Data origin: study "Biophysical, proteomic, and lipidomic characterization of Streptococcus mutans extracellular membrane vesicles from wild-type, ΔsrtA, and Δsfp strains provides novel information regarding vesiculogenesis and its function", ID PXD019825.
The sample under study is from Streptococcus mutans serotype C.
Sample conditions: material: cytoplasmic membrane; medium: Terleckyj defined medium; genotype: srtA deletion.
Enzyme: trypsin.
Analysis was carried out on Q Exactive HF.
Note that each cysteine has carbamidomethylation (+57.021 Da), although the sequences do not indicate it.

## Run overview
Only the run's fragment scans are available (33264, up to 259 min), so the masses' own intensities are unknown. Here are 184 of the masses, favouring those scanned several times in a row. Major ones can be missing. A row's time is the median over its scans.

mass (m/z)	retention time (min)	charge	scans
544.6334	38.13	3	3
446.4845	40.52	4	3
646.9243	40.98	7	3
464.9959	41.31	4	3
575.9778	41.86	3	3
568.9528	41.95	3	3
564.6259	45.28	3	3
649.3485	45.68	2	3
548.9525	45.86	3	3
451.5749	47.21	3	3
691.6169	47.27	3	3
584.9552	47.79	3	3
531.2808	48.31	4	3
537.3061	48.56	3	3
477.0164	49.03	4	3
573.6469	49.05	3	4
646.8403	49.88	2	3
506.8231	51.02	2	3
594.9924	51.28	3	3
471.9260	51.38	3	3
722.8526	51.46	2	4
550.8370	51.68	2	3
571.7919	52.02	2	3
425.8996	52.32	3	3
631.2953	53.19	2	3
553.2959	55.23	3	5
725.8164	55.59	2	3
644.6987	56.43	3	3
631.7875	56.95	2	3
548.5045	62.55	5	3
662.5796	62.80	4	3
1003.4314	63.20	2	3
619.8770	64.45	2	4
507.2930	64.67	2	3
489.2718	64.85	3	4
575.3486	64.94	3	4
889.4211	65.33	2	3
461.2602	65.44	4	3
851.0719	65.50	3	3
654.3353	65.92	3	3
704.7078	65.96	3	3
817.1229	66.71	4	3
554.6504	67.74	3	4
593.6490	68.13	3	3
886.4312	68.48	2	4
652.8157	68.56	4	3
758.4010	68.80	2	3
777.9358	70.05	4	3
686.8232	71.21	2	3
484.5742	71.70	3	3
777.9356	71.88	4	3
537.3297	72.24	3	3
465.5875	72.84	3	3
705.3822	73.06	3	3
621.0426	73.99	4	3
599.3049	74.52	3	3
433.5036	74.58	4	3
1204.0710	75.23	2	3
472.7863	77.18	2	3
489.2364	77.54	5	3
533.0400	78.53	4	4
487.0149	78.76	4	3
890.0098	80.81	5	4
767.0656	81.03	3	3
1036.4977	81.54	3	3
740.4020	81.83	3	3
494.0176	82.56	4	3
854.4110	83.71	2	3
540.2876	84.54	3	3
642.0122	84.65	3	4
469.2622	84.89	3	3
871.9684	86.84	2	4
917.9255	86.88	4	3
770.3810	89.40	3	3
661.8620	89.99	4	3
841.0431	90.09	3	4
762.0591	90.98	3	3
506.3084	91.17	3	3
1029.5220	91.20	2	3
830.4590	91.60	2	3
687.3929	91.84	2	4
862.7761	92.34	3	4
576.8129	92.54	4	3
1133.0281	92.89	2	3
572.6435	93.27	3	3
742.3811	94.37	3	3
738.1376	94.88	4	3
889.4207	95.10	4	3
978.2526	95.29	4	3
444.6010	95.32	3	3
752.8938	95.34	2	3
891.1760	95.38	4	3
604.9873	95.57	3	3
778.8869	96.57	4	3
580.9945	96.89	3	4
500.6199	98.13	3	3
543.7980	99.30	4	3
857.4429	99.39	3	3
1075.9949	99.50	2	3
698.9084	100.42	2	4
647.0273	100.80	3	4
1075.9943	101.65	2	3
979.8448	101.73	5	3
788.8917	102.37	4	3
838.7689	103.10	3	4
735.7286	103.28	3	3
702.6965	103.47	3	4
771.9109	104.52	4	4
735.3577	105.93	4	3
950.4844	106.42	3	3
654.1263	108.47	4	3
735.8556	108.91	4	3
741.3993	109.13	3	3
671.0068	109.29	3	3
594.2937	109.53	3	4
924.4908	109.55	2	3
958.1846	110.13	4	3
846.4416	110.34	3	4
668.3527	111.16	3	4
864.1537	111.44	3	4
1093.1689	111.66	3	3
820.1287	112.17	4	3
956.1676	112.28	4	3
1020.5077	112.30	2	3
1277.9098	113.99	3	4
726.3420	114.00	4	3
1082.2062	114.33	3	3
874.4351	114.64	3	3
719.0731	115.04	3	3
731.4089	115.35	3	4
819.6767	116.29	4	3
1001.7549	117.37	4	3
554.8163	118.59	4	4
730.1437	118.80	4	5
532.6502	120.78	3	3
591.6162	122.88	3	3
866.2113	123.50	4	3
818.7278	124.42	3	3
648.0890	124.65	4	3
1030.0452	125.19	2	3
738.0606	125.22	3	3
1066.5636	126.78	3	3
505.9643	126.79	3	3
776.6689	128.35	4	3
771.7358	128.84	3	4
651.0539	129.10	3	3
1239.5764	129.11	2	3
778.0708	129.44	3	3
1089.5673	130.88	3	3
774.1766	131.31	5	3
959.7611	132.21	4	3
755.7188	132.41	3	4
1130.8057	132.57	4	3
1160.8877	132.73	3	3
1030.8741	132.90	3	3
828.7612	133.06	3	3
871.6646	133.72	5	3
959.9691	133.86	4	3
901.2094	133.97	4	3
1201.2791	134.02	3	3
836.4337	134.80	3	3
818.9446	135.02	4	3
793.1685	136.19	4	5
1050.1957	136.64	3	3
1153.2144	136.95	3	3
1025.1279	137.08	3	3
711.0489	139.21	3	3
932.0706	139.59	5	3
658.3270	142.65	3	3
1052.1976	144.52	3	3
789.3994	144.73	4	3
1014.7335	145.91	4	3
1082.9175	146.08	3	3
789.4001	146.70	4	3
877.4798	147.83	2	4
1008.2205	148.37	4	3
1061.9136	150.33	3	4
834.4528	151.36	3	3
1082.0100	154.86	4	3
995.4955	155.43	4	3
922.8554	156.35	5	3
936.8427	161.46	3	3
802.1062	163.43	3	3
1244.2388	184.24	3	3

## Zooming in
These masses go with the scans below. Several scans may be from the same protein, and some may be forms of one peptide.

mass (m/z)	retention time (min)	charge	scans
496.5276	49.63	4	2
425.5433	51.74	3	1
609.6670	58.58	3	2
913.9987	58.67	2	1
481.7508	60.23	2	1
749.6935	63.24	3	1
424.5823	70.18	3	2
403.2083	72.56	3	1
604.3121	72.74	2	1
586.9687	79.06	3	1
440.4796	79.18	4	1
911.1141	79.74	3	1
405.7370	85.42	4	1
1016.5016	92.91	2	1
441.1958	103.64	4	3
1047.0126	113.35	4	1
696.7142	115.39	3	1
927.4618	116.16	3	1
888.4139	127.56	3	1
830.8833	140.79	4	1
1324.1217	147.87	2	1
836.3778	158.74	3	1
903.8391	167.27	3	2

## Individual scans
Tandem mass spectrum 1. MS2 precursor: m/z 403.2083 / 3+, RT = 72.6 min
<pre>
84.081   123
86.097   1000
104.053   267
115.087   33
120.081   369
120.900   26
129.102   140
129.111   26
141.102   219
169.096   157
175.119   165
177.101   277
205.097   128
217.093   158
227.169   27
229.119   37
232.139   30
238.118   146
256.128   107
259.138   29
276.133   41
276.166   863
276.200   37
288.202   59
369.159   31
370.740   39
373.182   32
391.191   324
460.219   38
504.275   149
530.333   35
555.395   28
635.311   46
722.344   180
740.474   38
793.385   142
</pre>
Proposed peptide: GFIPASMIDTR 0.99
Protein: 30S ribosomal protein S1 (rpsA, A0AAX1K3H4)
Annotation:
86.097 → L/I immonium
104.053 → M immonium
120.081 → F immonium
129.111 → R immonium
141.102 → internal PA-CO
169.096 → internal PA
175.119 → y1
177.101 → a2
205.097 → b2
229.119 → internal ID
238.118 → internal PAS-H2O
256.128 → internal PAS
259.138 → y2-NH3
276.166 → y2
373.182 → y3-H2O
391.191 → y3
504.275 → y4
635.311 → y5
722.344 → y6
793.385 → y7

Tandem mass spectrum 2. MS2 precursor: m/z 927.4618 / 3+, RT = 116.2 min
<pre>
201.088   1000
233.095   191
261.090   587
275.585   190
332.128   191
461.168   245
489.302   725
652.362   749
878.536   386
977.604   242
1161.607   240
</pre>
Proposed peptide: AEMEYQQSESHLQELVLLYTQLK 0.90
Protein: Chromosome partition protein Smc (smc, A0AAX1K2Y6)
Annotation:
201.088 → b2
233.095 → internal EM-CO
261.090 → internal EM
332.128 → b3
461.168 → b4
489.302 → y4
652.362 → y5
878.536 → y7
977.604 → y8

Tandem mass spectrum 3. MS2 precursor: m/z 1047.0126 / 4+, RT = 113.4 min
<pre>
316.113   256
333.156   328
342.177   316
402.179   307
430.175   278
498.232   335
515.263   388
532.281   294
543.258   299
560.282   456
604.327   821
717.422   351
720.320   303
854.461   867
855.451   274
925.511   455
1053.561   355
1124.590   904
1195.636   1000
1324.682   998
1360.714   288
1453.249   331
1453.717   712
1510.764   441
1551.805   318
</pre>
Proposed peptide: FANNLAEDYQLSLDDAKQEAGPIENLEAAQAHLSQLEK isolated at M+1 0.35; FANNLAEDYQLSLDDAKQ(+0.98)EAGPIENLEAAQAHLSQLEK 0.30; FANNLAEDYQLSLDDAKQEAGPIEN(+0.98)LEAAQAHLSQLEK 0.15; FANNLAEDYQ(+0.98)LSLDDAKQEAGPIENLEAAQAHLSQLEK 0.05
Deamidation and a 13C precursor both add about 1 Da.
Protein: Chromosome partition protein Smc (smc, A0AAX1K2Y6)
Annotation (best match):
316.113 → internal AED
333.156 → b3
342.177 → internal NNL
430.175 → b4-NH3
543.258 → b5-NH3
560.282 → b5
604.327 → y5
717.422 → y6
854.461 → y7
925.511 → y8
1053.561 → y9
1124.590 → y10
1195.636 → y11
1324.682 → y12
1453.249 → y27^2+
1551.805 → y14

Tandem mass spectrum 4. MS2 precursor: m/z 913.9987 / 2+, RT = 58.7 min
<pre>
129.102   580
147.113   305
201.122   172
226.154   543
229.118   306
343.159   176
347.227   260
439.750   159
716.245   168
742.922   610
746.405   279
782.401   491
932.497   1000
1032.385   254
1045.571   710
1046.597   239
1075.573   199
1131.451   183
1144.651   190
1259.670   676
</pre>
Proposed peptide: VENPKDVLSVGQDVTVK 0.99
Protein: 30S ribosomal protein S1 (rpsA, A0AAX1K3H4)
Annotation:
129.102 → y1-H2O
147.113 → y1
201.122 → a2
226.154 → internal PK
229.118 → b2
343.159 → b3
347.227 → y3
742.922 → y14^2+
746.405 → y7
782.401 → b7
932.497 → y9
1045.571 → y10
1144.651 → y11
1259.670 → y12

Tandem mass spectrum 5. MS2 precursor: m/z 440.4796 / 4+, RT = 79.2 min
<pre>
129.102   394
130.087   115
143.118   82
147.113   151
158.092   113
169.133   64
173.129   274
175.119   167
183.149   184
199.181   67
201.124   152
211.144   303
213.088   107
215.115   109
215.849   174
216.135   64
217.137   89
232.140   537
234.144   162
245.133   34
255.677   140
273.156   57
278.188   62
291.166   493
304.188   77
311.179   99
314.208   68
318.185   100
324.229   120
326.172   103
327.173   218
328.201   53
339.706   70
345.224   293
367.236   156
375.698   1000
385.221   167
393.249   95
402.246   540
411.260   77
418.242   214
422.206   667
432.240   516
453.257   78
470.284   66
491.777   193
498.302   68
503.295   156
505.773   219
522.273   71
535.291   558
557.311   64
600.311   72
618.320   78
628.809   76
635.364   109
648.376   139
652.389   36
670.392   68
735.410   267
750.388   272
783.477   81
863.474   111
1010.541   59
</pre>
Proposed peptide: LRDIHDLFMDTGLGR 0.99
Protein: Chromosome partition protein Smc (smc, A0AAX1K2Y6)
Annotation:
158.092 → y1-NH3
175.119 → y1
215.115 → y2-NH3
232.140 → y2
318.185 → b5^2+
328.201 → y3-NH3
345.224 → y3
375.698 → b6^2+
385.221 → b3
402.246 → y4
432.240 → b7^2+
498.302 → b4
503.295 → y5
505.773 → b8^2+
600.311 → y6-H2O
618.320 → y6
628.809 → b10^2+
635.364 → b5
750.388 → b6
863.474 → b7
1010.541 → b8
Likely co-fragmented peptide: MKPLISIIMGSK (3+, m/z 439.93): y1 147.113, y2 234.144, y3 291.166, y4 422.206, y5 535.291, y6 648.376, b6 670.392, y7 735.410, b7 783.477

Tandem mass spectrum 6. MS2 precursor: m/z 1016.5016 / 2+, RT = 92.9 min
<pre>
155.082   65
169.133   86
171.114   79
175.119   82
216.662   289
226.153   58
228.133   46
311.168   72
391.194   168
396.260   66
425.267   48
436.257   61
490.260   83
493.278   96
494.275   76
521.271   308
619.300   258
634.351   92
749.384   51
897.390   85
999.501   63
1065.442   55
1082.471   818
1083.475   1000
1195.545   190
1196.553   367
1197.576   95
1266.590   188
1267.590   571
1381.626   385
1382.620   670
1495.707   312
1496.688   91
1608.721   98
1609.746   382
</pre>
Proposed peptide: GLGPVNLDAIGQYDEVSER 0.99
Protein: Chromosome partition protein Smc (smc, A0AAX1K2Y6)
Annotation:
155.082 → internal GP
171.114 → b2
175.119 → y1
228.133 → b3
311.168 → internal PVN
391.194 → y3
490.260 → y4
521.271 → b6-NH3
619.300 → y5
634.351 → b7-NH3
749.384 → b8-NH3
897.390 → y7
1065.442 → y9-NH3
1082.471 → y9
1083.475 → y9 isotope
1195.545 → y10
1266.590 → y11
1381.626 → y12
1608.721 → y14

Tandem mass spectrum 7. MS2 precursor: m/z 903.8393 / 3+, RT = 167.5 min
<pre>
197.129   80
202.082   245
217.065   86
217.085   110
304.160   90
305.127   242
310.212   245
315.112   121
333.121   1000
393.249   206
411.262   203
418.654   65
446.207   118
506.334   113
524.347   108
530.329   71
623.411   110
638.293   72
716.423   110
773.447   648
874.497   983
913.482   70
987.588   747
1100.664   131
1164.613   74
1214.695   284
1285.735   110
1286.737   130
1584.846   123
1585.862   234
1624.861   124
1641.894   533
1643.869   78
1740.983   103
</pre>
Proposed peptide: NSMIPVLTLVGPMAANLLTGSVLIER 0.99
Protein: ABC transporter permease (IGS65_006545, A0AAX1K144)
Annotation:
197.129 → internal PV
202.082 → b2
304.160 → y2
305.127 → a3
310.212 → internal IPV
315.112 → b3-H2O
333.121 → b3
411.262 → internal PVLT
446.207 → b4
524.347 → internal PVLTL
530.329 → y4
623.411 → internal PVLTLV
716.423 → y6
773.447 → y7
874.497 → y8
987.588 → y9
1100.664 → y10
1214.695 → y11
1285.735 → y12
1286.737 → y12 isotope
1624.861 → y16-NH3
1641.894 → y16
1740.983 → y17

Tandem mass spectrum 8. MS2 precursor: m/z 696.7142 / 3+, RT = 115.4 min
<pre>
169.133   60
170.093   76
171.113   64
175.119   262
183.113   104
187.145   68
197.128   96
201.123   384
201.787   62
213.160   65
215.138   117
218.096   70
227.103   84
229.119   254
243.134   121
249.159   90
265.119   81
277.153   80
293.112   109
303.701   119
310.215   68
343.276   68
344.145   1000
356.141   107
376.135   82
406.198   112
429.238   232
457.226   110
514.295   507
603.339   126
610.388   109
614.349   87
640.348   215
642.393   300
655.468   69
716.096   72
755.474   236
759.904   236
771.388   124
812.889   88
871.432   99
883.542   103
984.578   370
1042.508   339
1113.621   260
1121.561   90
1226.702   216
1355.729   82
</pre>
Proposed peptide: LDDIIYELETQIKPLER 0.99
Protein: Chromosome partition protein Smc (smc, A0AAX1K2Y6)
Annotation:
175.119 → y1
201.123 → a2
215.138 → internal EL-CO
229.119 → b2
243.134 → internal EL
249.159 → internal IY-CO
265.119 → internal YE-CO
277.153 → internal IY
293.112 → internal YE
344.145 → b3
406.198 → internal IYE
457.226 → b4
514.295 → y4
642.393 → y5
755.474 → y6
759.904 → y12^2+
883.542 → y7
984.578 → y8
1113.621 → y9
1226.702 → y10
1355.729 → y11
Likely co-fragmented peptide: TAKPVILEPM(+15.99)MLVTITVPEENLGDVMGHVTAR (5+, m/z 696.37): b6 610.388, y6 640.348, y7 771.388, y10 1042.508

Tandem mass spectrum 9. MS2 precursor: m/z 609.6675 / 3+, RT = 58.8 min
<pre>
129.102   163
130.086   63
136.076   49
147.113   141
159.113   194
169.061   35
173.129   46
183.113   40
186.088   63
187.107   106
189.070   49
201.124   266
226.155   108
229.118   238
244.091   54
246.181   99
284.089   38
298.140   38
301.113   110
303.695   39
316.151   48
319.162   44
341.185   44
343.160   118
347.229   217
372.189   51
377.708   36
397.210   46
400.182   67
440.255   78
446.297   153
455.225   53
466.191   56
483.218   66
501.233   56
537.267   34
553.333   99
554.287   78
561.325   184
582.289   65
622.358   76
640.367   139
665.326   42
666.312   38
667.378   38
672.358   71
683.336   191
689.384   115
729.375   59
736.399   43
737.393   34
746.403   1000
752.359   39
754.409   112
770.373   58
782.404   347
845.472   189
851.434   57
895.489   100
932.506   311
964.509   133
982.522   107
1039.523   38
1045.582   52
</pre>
The same neutral mass as scan 4, at another charge and at about the same time. Shared peaks include scan 4's b2, b3, b7, y1, y3, y7, y9 and y10.
Proposed peptide: VENPKDVLSVGQDVTVK 0.99
Protein: 30S ribosomal protein S1 (rpsA, A0AAX1K3H4)
Annotation:
129.102 → y1-H2O
130.086 → y1-NH3
147.113 → y1
159.113 → internal SV-CO
186.088 → internal GQ
187.107 → internal SV
201.124 → a2
226.155 → internal PK
229.118 → b2
244.091 → internal EN
246.181 → y2
298.140 → internal DVT-H2O
301.113 → internal GQD
316.151 → internal DVT
343.160 → b3
347.229 → y3
372.189 → internal SVGQ
400.182 → internal VGQD
446.297 → y4
455.225 → internal NPKD
553.333 → internal PKDVL
561.325 → y5
640.367 → internal PKDVLS
665.326 → b6-H2O
666.312 → b6-NH3
672.358 → y6-NH3
683.336 → b6
689.384 → y6
729.375 → y7-NH3
746.403 → y7
754.409 → a7
782.404 → b7
845.472 → y8
895.489 → b8
932.506 → y9
964.509 → b9-H2O
982.522 → b9
1045.582 → y10

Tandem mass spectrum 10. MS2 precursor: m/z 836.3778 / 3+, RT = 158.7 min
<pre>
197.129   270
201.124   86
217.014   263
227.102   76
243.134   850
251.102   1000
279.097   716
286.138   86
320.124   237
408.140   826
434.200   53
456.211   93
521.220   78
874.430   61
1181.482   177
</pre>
Proposed peptide: DYELPETQTGFSM(+15.99)ADLFGDIEL 0.60
Protein: 30S ribosomal protein S1 (rpsA, A0AAX1K3H4), if the peptide is right
Annotation:
227.102 → internal PE
243.134 → y2-H2O
251.102 → a2
279.097 → b2
286.138 → internal GDI
320.124 → internal FGD
408.140 → b3
456.211 → internal PETQ
521.220 → b4

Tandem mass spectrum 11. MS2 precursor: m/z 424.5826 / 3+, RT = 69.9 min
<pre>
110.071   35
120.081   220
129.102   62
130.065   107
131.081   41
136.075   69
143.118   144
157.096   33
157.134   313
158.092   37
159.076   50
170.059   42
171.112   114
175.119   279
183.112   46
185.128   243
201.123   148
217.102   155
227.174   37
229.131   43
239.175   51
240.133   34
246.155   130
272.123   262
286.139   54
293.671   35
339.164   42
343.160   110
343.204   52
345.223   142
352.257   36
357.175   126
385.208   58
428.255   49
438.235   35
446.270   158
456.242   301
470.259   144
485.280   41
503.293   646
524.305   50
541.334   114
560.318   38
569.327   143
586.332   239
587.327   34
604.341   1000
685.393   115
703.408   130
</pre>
Proposed peptide: LAVGDIVTGTVAR 0.99
Protein: 30S ribosomal protein S1 (rpsA, A0AAX1K3H4)
Annotation:
129.102 → internal VG-CO
131.081 → internal TG-CO
143.118 → internal AV-CO
157.096 → internal VG
157.134 → a2
158.092 → y1-NH3
159.076 → internal TG
171.112 → internal AV
175.119 → y1
183.112 → internal VT-H2O
185.128 → b2
201.123 → internal VT
229.131 → y2-NH3
246.155 → y2
272.123 → internal VGD
286.139 → internal GDI
293.671 → y6-H2O^2+
343.160 → internal AVGD
343.204 → y7-H2O^2+
345.223 → y3
385.208 → internal VGDI
428.255 → y4-H2O
438.235 → b5-H2O
446.270 → y4
456.242 → b5
485.280 → y5-H2O
503.293 → y5
541.334 → a6
569.327 → b6
586.332 → y6-H2O
604.341 → y6
685.393 → y7-H2O
703.408 → y7

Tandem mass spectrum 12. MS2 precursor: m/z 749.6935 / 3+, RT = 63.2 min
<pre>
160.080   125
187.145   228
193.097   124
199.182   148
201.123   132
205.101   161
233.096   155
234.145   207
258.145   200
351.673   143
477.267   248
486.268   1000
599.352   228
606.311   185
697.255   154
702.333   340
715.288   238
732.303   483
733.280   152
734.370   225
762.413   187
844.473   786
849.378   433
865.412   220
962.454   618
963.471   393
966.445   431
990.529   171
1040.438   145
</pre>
Proposed peptide: KGTMSAADSIYGVTMQESGVSK 0.90
Protein: Chromosome partition protein Smc (smc, A0AAX1K2Y6)
Annotation:
234.145 → y2
258.145 → internal GVT
477.267 → y5
606.311 → y6
734.370 → y7
849.378 → b9
865.412 → y8
962.454 → b10
966.445 → y9

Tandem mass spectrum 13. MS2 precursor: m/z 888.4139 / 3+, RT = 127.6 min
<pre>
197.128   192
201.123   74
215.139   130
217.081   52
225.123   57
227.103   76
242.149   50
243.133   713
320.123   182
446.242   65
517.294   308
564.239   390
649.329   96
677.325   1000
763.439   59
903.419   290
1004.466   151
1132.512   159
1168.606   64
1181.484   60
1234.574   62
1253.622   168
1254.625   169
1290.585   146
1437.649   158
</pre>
Proposed peptide: RDYELPETQTGFSM(+15.99)ADLFGDIEL 0.90
Protein: 30S ribosomal protein S1 (rpsA, A0AAX1K3H4)
Annotation:
227.103 → internal PE
243.133 → y2-H2O
320.123 → internal FGD
564.239 → b4
649.329 → a5
677.325 → b5
903.419 → b7
1004.466 → b8
1132.512 → b9
1290.585 → b11
1437.649 → b12

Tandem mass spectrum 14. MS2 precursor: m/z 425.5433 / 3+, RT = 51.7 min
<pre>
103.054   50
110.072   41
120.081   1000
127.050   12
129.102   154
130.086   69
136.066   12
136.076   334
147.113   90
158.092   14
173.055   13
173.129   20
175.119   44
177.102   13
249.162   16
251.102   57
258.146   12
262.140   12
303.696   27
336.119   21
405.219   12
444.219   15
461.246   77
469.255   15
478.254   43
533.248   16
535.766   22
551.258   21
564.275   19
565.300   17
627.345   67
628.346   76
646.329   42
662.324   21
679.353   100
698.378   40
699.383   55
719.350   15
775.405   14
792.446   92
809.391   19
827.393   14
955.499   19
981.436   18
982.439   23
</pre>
Proposed peptide: FGDYLNRFDK 0.99
Protein: Chromosome partition protein Smc (smc, A0AAX1K2Y6)
Annotation:
120.081 → F immonium
129.102 → y1-H2O
130.086 → y1-NH3
136.076 → Y immonium
147.113 → y1
173.055 → internal GD
177.102 → a2
262.140 → y2
336.119 → internal GDY
478.254 → y7^2+
533.248 → internal NRFD
535.766 → y8^2+
564.275 → y9^2+
662.324 → y5-NH3
679.353 → y5
775.405 → y6-NH3
955.499 → y7

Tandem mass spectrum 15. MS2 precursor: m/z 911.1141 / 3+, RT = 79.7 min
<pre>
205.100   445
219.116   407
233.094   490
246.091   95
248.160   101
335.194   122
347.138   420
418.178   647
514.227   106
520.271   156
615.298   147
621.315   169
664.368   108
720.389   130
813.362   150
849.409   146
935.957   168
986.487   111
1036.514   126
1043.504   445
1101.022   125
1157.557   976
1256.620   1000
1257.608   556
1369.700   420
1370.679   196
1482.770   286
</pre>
Proposed peptide: unassigned
Some peaks fit a peptide that may have been co-isolated: TMNALESIDSGELIVNGHEVTNASTK (3+, m/z 910.78): b2 233.094, y2 248.160, y3 335.194, b3 347.138, b4 418.178, y5 520.271, y7 720.389, y9 986.487, y11 1157.557, y12 1256.620, y13 1369.700

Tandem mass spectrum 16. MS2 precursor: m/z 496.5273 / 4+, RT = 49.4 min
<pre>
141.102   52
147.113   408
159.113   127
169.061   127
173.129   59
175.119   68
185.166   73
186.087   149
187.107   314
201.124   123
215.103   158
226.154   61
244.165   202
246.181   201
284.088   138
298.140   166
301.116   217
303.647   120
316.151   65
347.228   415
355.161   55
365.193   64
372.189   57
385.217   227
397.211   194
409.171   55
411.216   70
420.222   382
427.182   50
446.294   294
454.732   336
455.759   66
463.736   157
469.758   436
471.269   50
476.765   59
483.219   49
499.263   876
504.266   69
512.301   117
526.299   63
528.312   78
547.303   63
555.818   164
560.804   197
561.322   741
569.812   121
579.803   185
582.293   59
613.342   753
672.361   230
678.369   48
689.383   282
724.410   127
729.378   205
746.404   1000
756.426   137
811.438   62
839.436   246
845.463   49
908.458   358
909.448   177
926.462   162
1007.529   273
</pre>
Relative to scan 4, this peptide measures about 156.10 Da heavier. Recurring here: that scan's y1, y3 and y7. Shifted by that mass: scan 4's b2 to 385.217 (b3 here), b3 to 499.263 (b4 here).
Proposed peptide: RVENPKDVLSVGQDVTVK 0.99
Protein: 30S ribosomal protein S1 (rpsA, A0AAX1K3H4)
Annotation:
147.113 → y1
159.113 → internal SV-CO
173.129 → internal LS-CO
186.087 → internal GQ
187.107 → internal SV
201.124 → internal LS
215.103 → internal DV
226.154 → internal PK
246.181 → y2
298.140 → internal DVT-H2O
301.116 → internal GQD
316.151 → internal DVT
347.228 → y3
365.193 → y7-NH3^2+
372.189 → internal SVGQ
385.217 → b3
411.216 → b7-H2O^2+
420.222 → b7^2+
446.294 → y4
469.758 → b8^2+
471.269 → a4
499.263 → b4
526.299 → b9^2+
560.804 → b10-H2O^2+
561.322 → y5
569.812 → b10^2+
672.361 → y6-NH3
689.383 → y6
724.410 → b6
729.378 → y7-NH3
746.404 → y7
811.438 → a7
839.436 → b7
845.463 → y8

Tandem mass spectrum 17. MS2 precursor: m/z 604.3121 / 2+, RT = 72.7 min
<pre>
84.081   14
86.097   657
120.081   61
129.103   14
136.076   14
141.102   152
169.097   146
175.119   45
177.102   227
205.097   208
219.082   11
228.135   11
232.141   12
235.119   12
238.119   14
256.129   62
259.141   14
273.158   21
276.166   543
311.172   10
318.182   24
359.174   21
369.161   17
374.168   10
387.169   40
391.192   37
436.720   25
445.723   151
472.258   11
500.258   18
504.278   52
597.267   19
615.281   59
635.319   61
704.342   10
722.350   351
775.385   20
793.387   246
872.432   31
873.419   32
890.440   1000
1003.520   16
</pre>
Same neutral mass as scan 1, at another charge and at about the same time. Shared peaks include scan 1's b2, y1, y2, y3, y4, y5, y6 and y7.
Proposed peptide: GFIPASMIDTR 0.99
Protein: 30S ribosomal protein S1 (rpsA, A0AAX1K3H4)
Annotation:
86.097 → L/I immonium
120.081 → F immonium
141.102 → internal PA-CO
169.097 → internal PA
175.119 → y1
177.102 → a2
205.097 → b2
219.082 → internal SM
238.119 → internal PAS-H2O
256.129 → internal PAS
259.141 → y2-NH3
276.166 → y2
318.182 → b3
374.168 → y3-NH3
387.169 → internal PASM
391.192 → y3
436.720 → y8-H2O^2+
445.723 → y8^2+
500.258 → internal PASMI
504.278 → y4
615.281 → internal PASMID
635.319 → y5
704.342 → b7
722.350 → y6
793.387 → y7
872.432 → y8-H2O
873.419 → y8-NH3
890.440 → y8
1003.520 → y9

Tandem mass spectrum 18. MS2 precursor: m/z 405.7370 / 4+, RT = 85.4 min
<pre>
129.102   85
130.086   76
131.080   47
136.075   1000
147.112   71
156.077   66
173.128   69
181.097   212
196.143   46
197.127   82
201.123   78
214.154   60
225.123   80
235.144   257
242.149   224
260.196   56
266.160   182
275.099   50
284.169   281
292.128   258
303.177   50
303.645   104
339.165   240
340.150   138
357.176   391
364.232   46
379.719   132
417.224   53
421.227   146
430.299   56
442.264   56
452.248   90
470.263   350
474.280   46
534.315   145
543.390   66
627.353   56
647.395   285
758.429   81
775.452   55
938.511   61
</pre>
Proposed peptide: QLDLLVYQILHHK 0.99
Protein: Chromosome partition protein Smc (smc, A0AAX1K2Y6)
Annotation:
129.102 → y1-H2O
130.086 → y1-NH3
136.075 → Y immonium
147.112 → y1
214.154 → a2
225.123 → b2-NH3
242.149 → b2
266.160 → y2-H2O
284.169 → y2
292.128 → internal YQ
339.165 → b3-H2O
340.150 → b3-NH3
357.176 → b3
364.232 → internal ILH
379.719 → y6-NH3^2+
421.227 → y3
442.264 → a4
452.248 → b4-H2O
470.263 → b4
534.315 → y4
647.395 → y5
758.429 → y6-NH3
775.452 → y6
938.511 → y7

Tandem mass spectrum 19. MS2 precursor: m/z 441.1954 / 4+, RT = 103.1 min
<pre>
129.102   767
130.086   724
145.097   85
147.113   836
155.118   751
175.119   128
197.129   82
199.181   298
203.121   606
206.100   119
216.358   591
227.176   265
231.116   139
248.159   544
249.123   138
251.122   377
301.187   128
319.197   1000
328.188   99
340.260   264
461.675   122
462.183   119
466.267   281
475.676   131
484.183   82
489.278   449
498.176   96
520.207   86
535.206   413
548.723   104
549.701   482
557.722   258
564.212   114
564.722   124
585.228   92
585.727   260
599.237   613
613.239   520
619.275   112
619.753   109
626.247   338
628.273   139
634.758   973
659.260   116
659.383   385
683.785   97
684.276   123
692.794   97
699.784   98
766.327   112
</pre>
Proposed peptide: no confident match

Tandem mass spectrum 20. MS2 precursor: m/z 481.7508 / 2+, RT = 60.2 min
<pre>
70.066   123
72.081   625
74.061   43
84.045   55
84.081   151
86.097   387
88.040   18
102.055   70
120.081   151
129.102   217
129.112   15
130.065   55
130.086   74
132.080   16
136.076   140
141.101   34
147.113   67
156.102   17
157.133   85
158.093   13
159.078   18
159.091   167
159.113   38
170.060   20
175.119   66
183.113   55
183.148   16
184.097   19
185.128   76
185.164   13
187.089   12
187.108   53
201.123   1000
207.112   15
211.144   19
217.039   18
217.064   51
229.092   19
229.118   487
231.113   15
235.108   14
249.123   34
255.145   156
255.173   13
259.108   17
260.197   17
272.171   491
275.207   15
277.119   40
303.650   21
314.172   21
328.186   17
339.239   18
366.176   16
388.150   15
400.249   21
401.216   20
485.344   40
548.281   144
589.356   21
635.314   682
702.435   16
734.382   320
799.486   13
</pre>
Proposed peptide: DLVSFEPR 0.99
Protein: Chromosome partition protein Smc (smc, A0AAX1K2Y6)
Annotation:
70.066 → P immonium
72.081 → V immonium
84.045 → E-H2O immonium
86.097 → L/I immonium
88.040 → a1
102.055 → E immonium
120.081 → F immonium
129.112 → R immonium
158.093 → y1-NH3
159.113 → internal VS-CO
175.119 → y1
187.108 → internal VS
201.123 → a2
207.112 → internal SF-CO
229.118 → b2
235.108 → internal SF
249.123 → internal FE-CO
255.145 → y2-NH3
259.108 → internal FE-H2O
272.171 → y2
277.119 → internal FE
328.186 → b3
401.216 → y3
548.281 → y4
635.314 → y5
734.382 → y6

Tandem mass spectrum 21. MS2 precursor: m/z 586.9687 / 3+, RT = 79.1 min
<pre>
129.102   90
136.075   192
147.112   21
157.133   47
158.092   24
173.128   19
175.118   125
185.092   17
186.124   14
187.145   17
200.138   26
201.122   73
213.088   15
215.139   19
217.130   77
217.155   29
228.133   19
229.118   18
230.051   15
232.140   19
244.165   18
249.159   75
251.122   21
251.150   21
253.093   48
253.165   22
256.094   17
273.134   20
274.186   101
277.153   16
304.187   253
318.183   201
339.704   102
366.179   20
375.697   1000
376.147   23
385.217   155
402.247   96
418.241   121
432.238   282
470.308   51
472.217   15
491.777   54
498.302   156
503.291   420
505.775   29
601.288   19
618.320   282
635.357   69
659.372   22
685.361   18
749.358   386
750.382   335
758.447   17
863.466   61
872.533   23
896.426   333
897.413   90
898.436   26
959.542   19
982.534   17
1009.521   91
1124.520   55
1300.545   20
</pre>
The same neutral mass as scan 5, at another charge and at about the same time. The peaks in common include scan 5's b7, b7^2+, b8^2+, y1, y2, y4, y5 and y6.
Proposed peptide: LRDIHDLFMDTGLGR 0.99
Protein: Chromosome partition protein Smc (smc, A0AAX1K2Y6)
Annotation:
158.092 → y1-NH3
175.118 → y1
201.122 → internal DI-CO
228.133 → internal GLG
229.118 → internal DI
232.140 → y2
251.150 → internal IH
253.093 → internal HD
253.165 → b2-NH3
318.183 → b5^2+
366.179 → y7-H2O^2+
375.697 → b6^2+
385.217 → b3
402.247 → y4
432.238 → b7^2+
470.308 → a4
498.302 → b4
503.291 → y5
505.775 → b8^2+
601.288 → y6-NH3
618.320 → y6
635.357 → b5
749.358 → y7
750.382 → b6
863.466 → b7
896.426 → y8
1009.521 → y9

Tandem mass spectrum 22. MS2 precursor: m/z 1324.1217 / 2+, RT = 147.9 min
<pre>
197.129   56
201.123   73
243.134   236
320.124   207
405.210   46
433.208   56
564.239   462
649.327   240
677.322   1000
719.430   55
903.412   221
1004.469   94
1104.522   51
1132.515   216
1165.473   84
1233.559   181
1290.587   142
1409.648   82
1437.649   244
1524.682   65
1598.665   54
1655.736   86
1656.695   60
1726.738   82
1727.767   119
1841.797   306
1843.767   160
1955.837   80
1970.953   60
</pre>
Relative to scan 13, the neutral mass is about 15.99 Da lighter. The peaks in common include that scan's b4, b5, b7, b8, b9, b11 and b12.
Proposed peptide: RDYELPETQTGFSMADLFGDIEL 0.99
Protein: 30S ribosomal protein S1 (rpsA, A0AAX1K3H4)
Annotation:
243.134 → y2-H2O
320.124 → internal FGD
433.208 → internal DLFG
564.239 → b4
649.327 → a5
677.322 → b5
903.412 → b7
1004.469 → b8
1104.522 → a9
1132.515 → b9
1233.559 → b10
1290.587 → b11
1437.649 → b12
1524.682 → b13
1655.736 → b14
1726.738 → b15
1727.767 → y16-NH3
1841.797 → b16

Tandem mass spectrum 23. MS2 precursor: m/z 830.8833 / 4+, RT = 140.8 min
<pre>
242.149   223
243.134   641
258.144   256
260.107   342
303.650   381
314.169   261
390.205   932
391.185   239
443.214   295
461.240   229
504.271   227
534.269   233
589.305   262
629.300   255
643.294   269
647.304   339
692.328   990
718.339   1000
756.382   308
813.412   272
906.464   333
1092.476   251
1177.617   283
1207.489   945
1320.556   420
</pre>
Proposed peptide: LAEELAELEQNEAGMMQLLDSQEEDLDEK 0.90
Protein: Chromosome partition protein Smc (smc, A0AAX1K2Y6)
Annotation:
258.144 → y2-H2O
260.107 → internal AGM
314.169 → b3
391.185 → y3
443.214 → b4
504.271 → y4
756.382 → b7
1092.476 → y9
1207.489 → y10
1320.556 → y11

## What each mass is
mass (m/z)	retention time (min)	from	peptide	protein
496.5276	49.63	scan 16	RVENPKDVLSVGQDVTVK	rpsA
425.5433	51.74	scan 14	FGDYLNRFDK	smc
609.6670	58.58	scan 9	VENPKDVLSVGQDVTVK	rpsA
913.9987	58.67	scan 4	VENPKDVLSVGQDVTVK	rpsA
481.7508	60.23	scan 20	DLVSFEPR	smc
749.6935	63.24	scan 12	KGTMSAADSIYGVTMQESGVSK	smc
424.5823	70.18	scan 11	LAVGDIVTGTVAR	rpsA
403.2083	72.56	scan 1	GFIPASMIDTR	rpsA
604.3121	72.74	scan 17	GFIPASMIDTR	rpsA
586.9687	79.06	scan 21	LRDIHDLFMDTGLGR	smc
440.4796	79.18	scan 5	LRDIHDLFMDTGLGR	smc
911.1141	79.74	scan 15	unlabelled	-
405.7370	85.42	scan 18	QLDLLVYQILHHK	smc
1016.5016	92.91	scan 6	GLGPVNLDAIGQYDEVSER	smc
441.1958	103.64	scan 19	unlabelled	-
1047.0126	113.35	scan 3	FANNLAEDYQLSLDDAKQEAGPIENLEAAQAHLSQLEK isolated at M+1 (uncertain)	smc
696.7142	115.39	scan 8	LDDIIYELETQIKPLER	smc
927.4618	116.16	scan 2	AEMEYQQSESHLQELVLLYTQLK	smc
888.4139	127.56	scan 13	RDYELPETQTGFSM(+15.99)ADLFGDIEL	rpsA
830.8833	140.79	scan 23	LAEELAELEQNEAGMMQLLDSQEEDLDEK	smc
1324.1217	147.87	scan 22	RDYELPETQTGFSMADLFGDIEL	rpsA
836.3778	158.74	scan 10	DYELPETQTGFSM(+15.99)ADLFGDIEL (uncertain)	rpsA, if the peptide is right
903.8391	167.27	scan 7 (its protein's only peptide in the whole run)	NSMIPVLTLVGPMAANLLTGSVLIER	ABC transporter permease (A0AAX1K144) (rests on one peptide)

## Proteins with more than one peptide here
- Scans 1, 4, 9, 11, 13, 16, 17 and 22: 5 peptides of 30S ribosomal protein S1 (rpsA, A0AAX1K3H4). These scans cover residues 131-141, 191-203, 315-332 and 377-399 of its 399 residues. Scan 10 may belong here too.
- Scans 2, 3, 5, 6, 8, 12, 14, 18, 20, 21 and 23: 10 peptides of Chromosome partition protein Smc (smc, A0AAX1K2Y6). These scans cover residues 121-135, 191-207, 226-238, 605-612, 729-751, 832-860, 935-972, 976-994, 1124-1133 and 1144-1165 of its 1178 residues.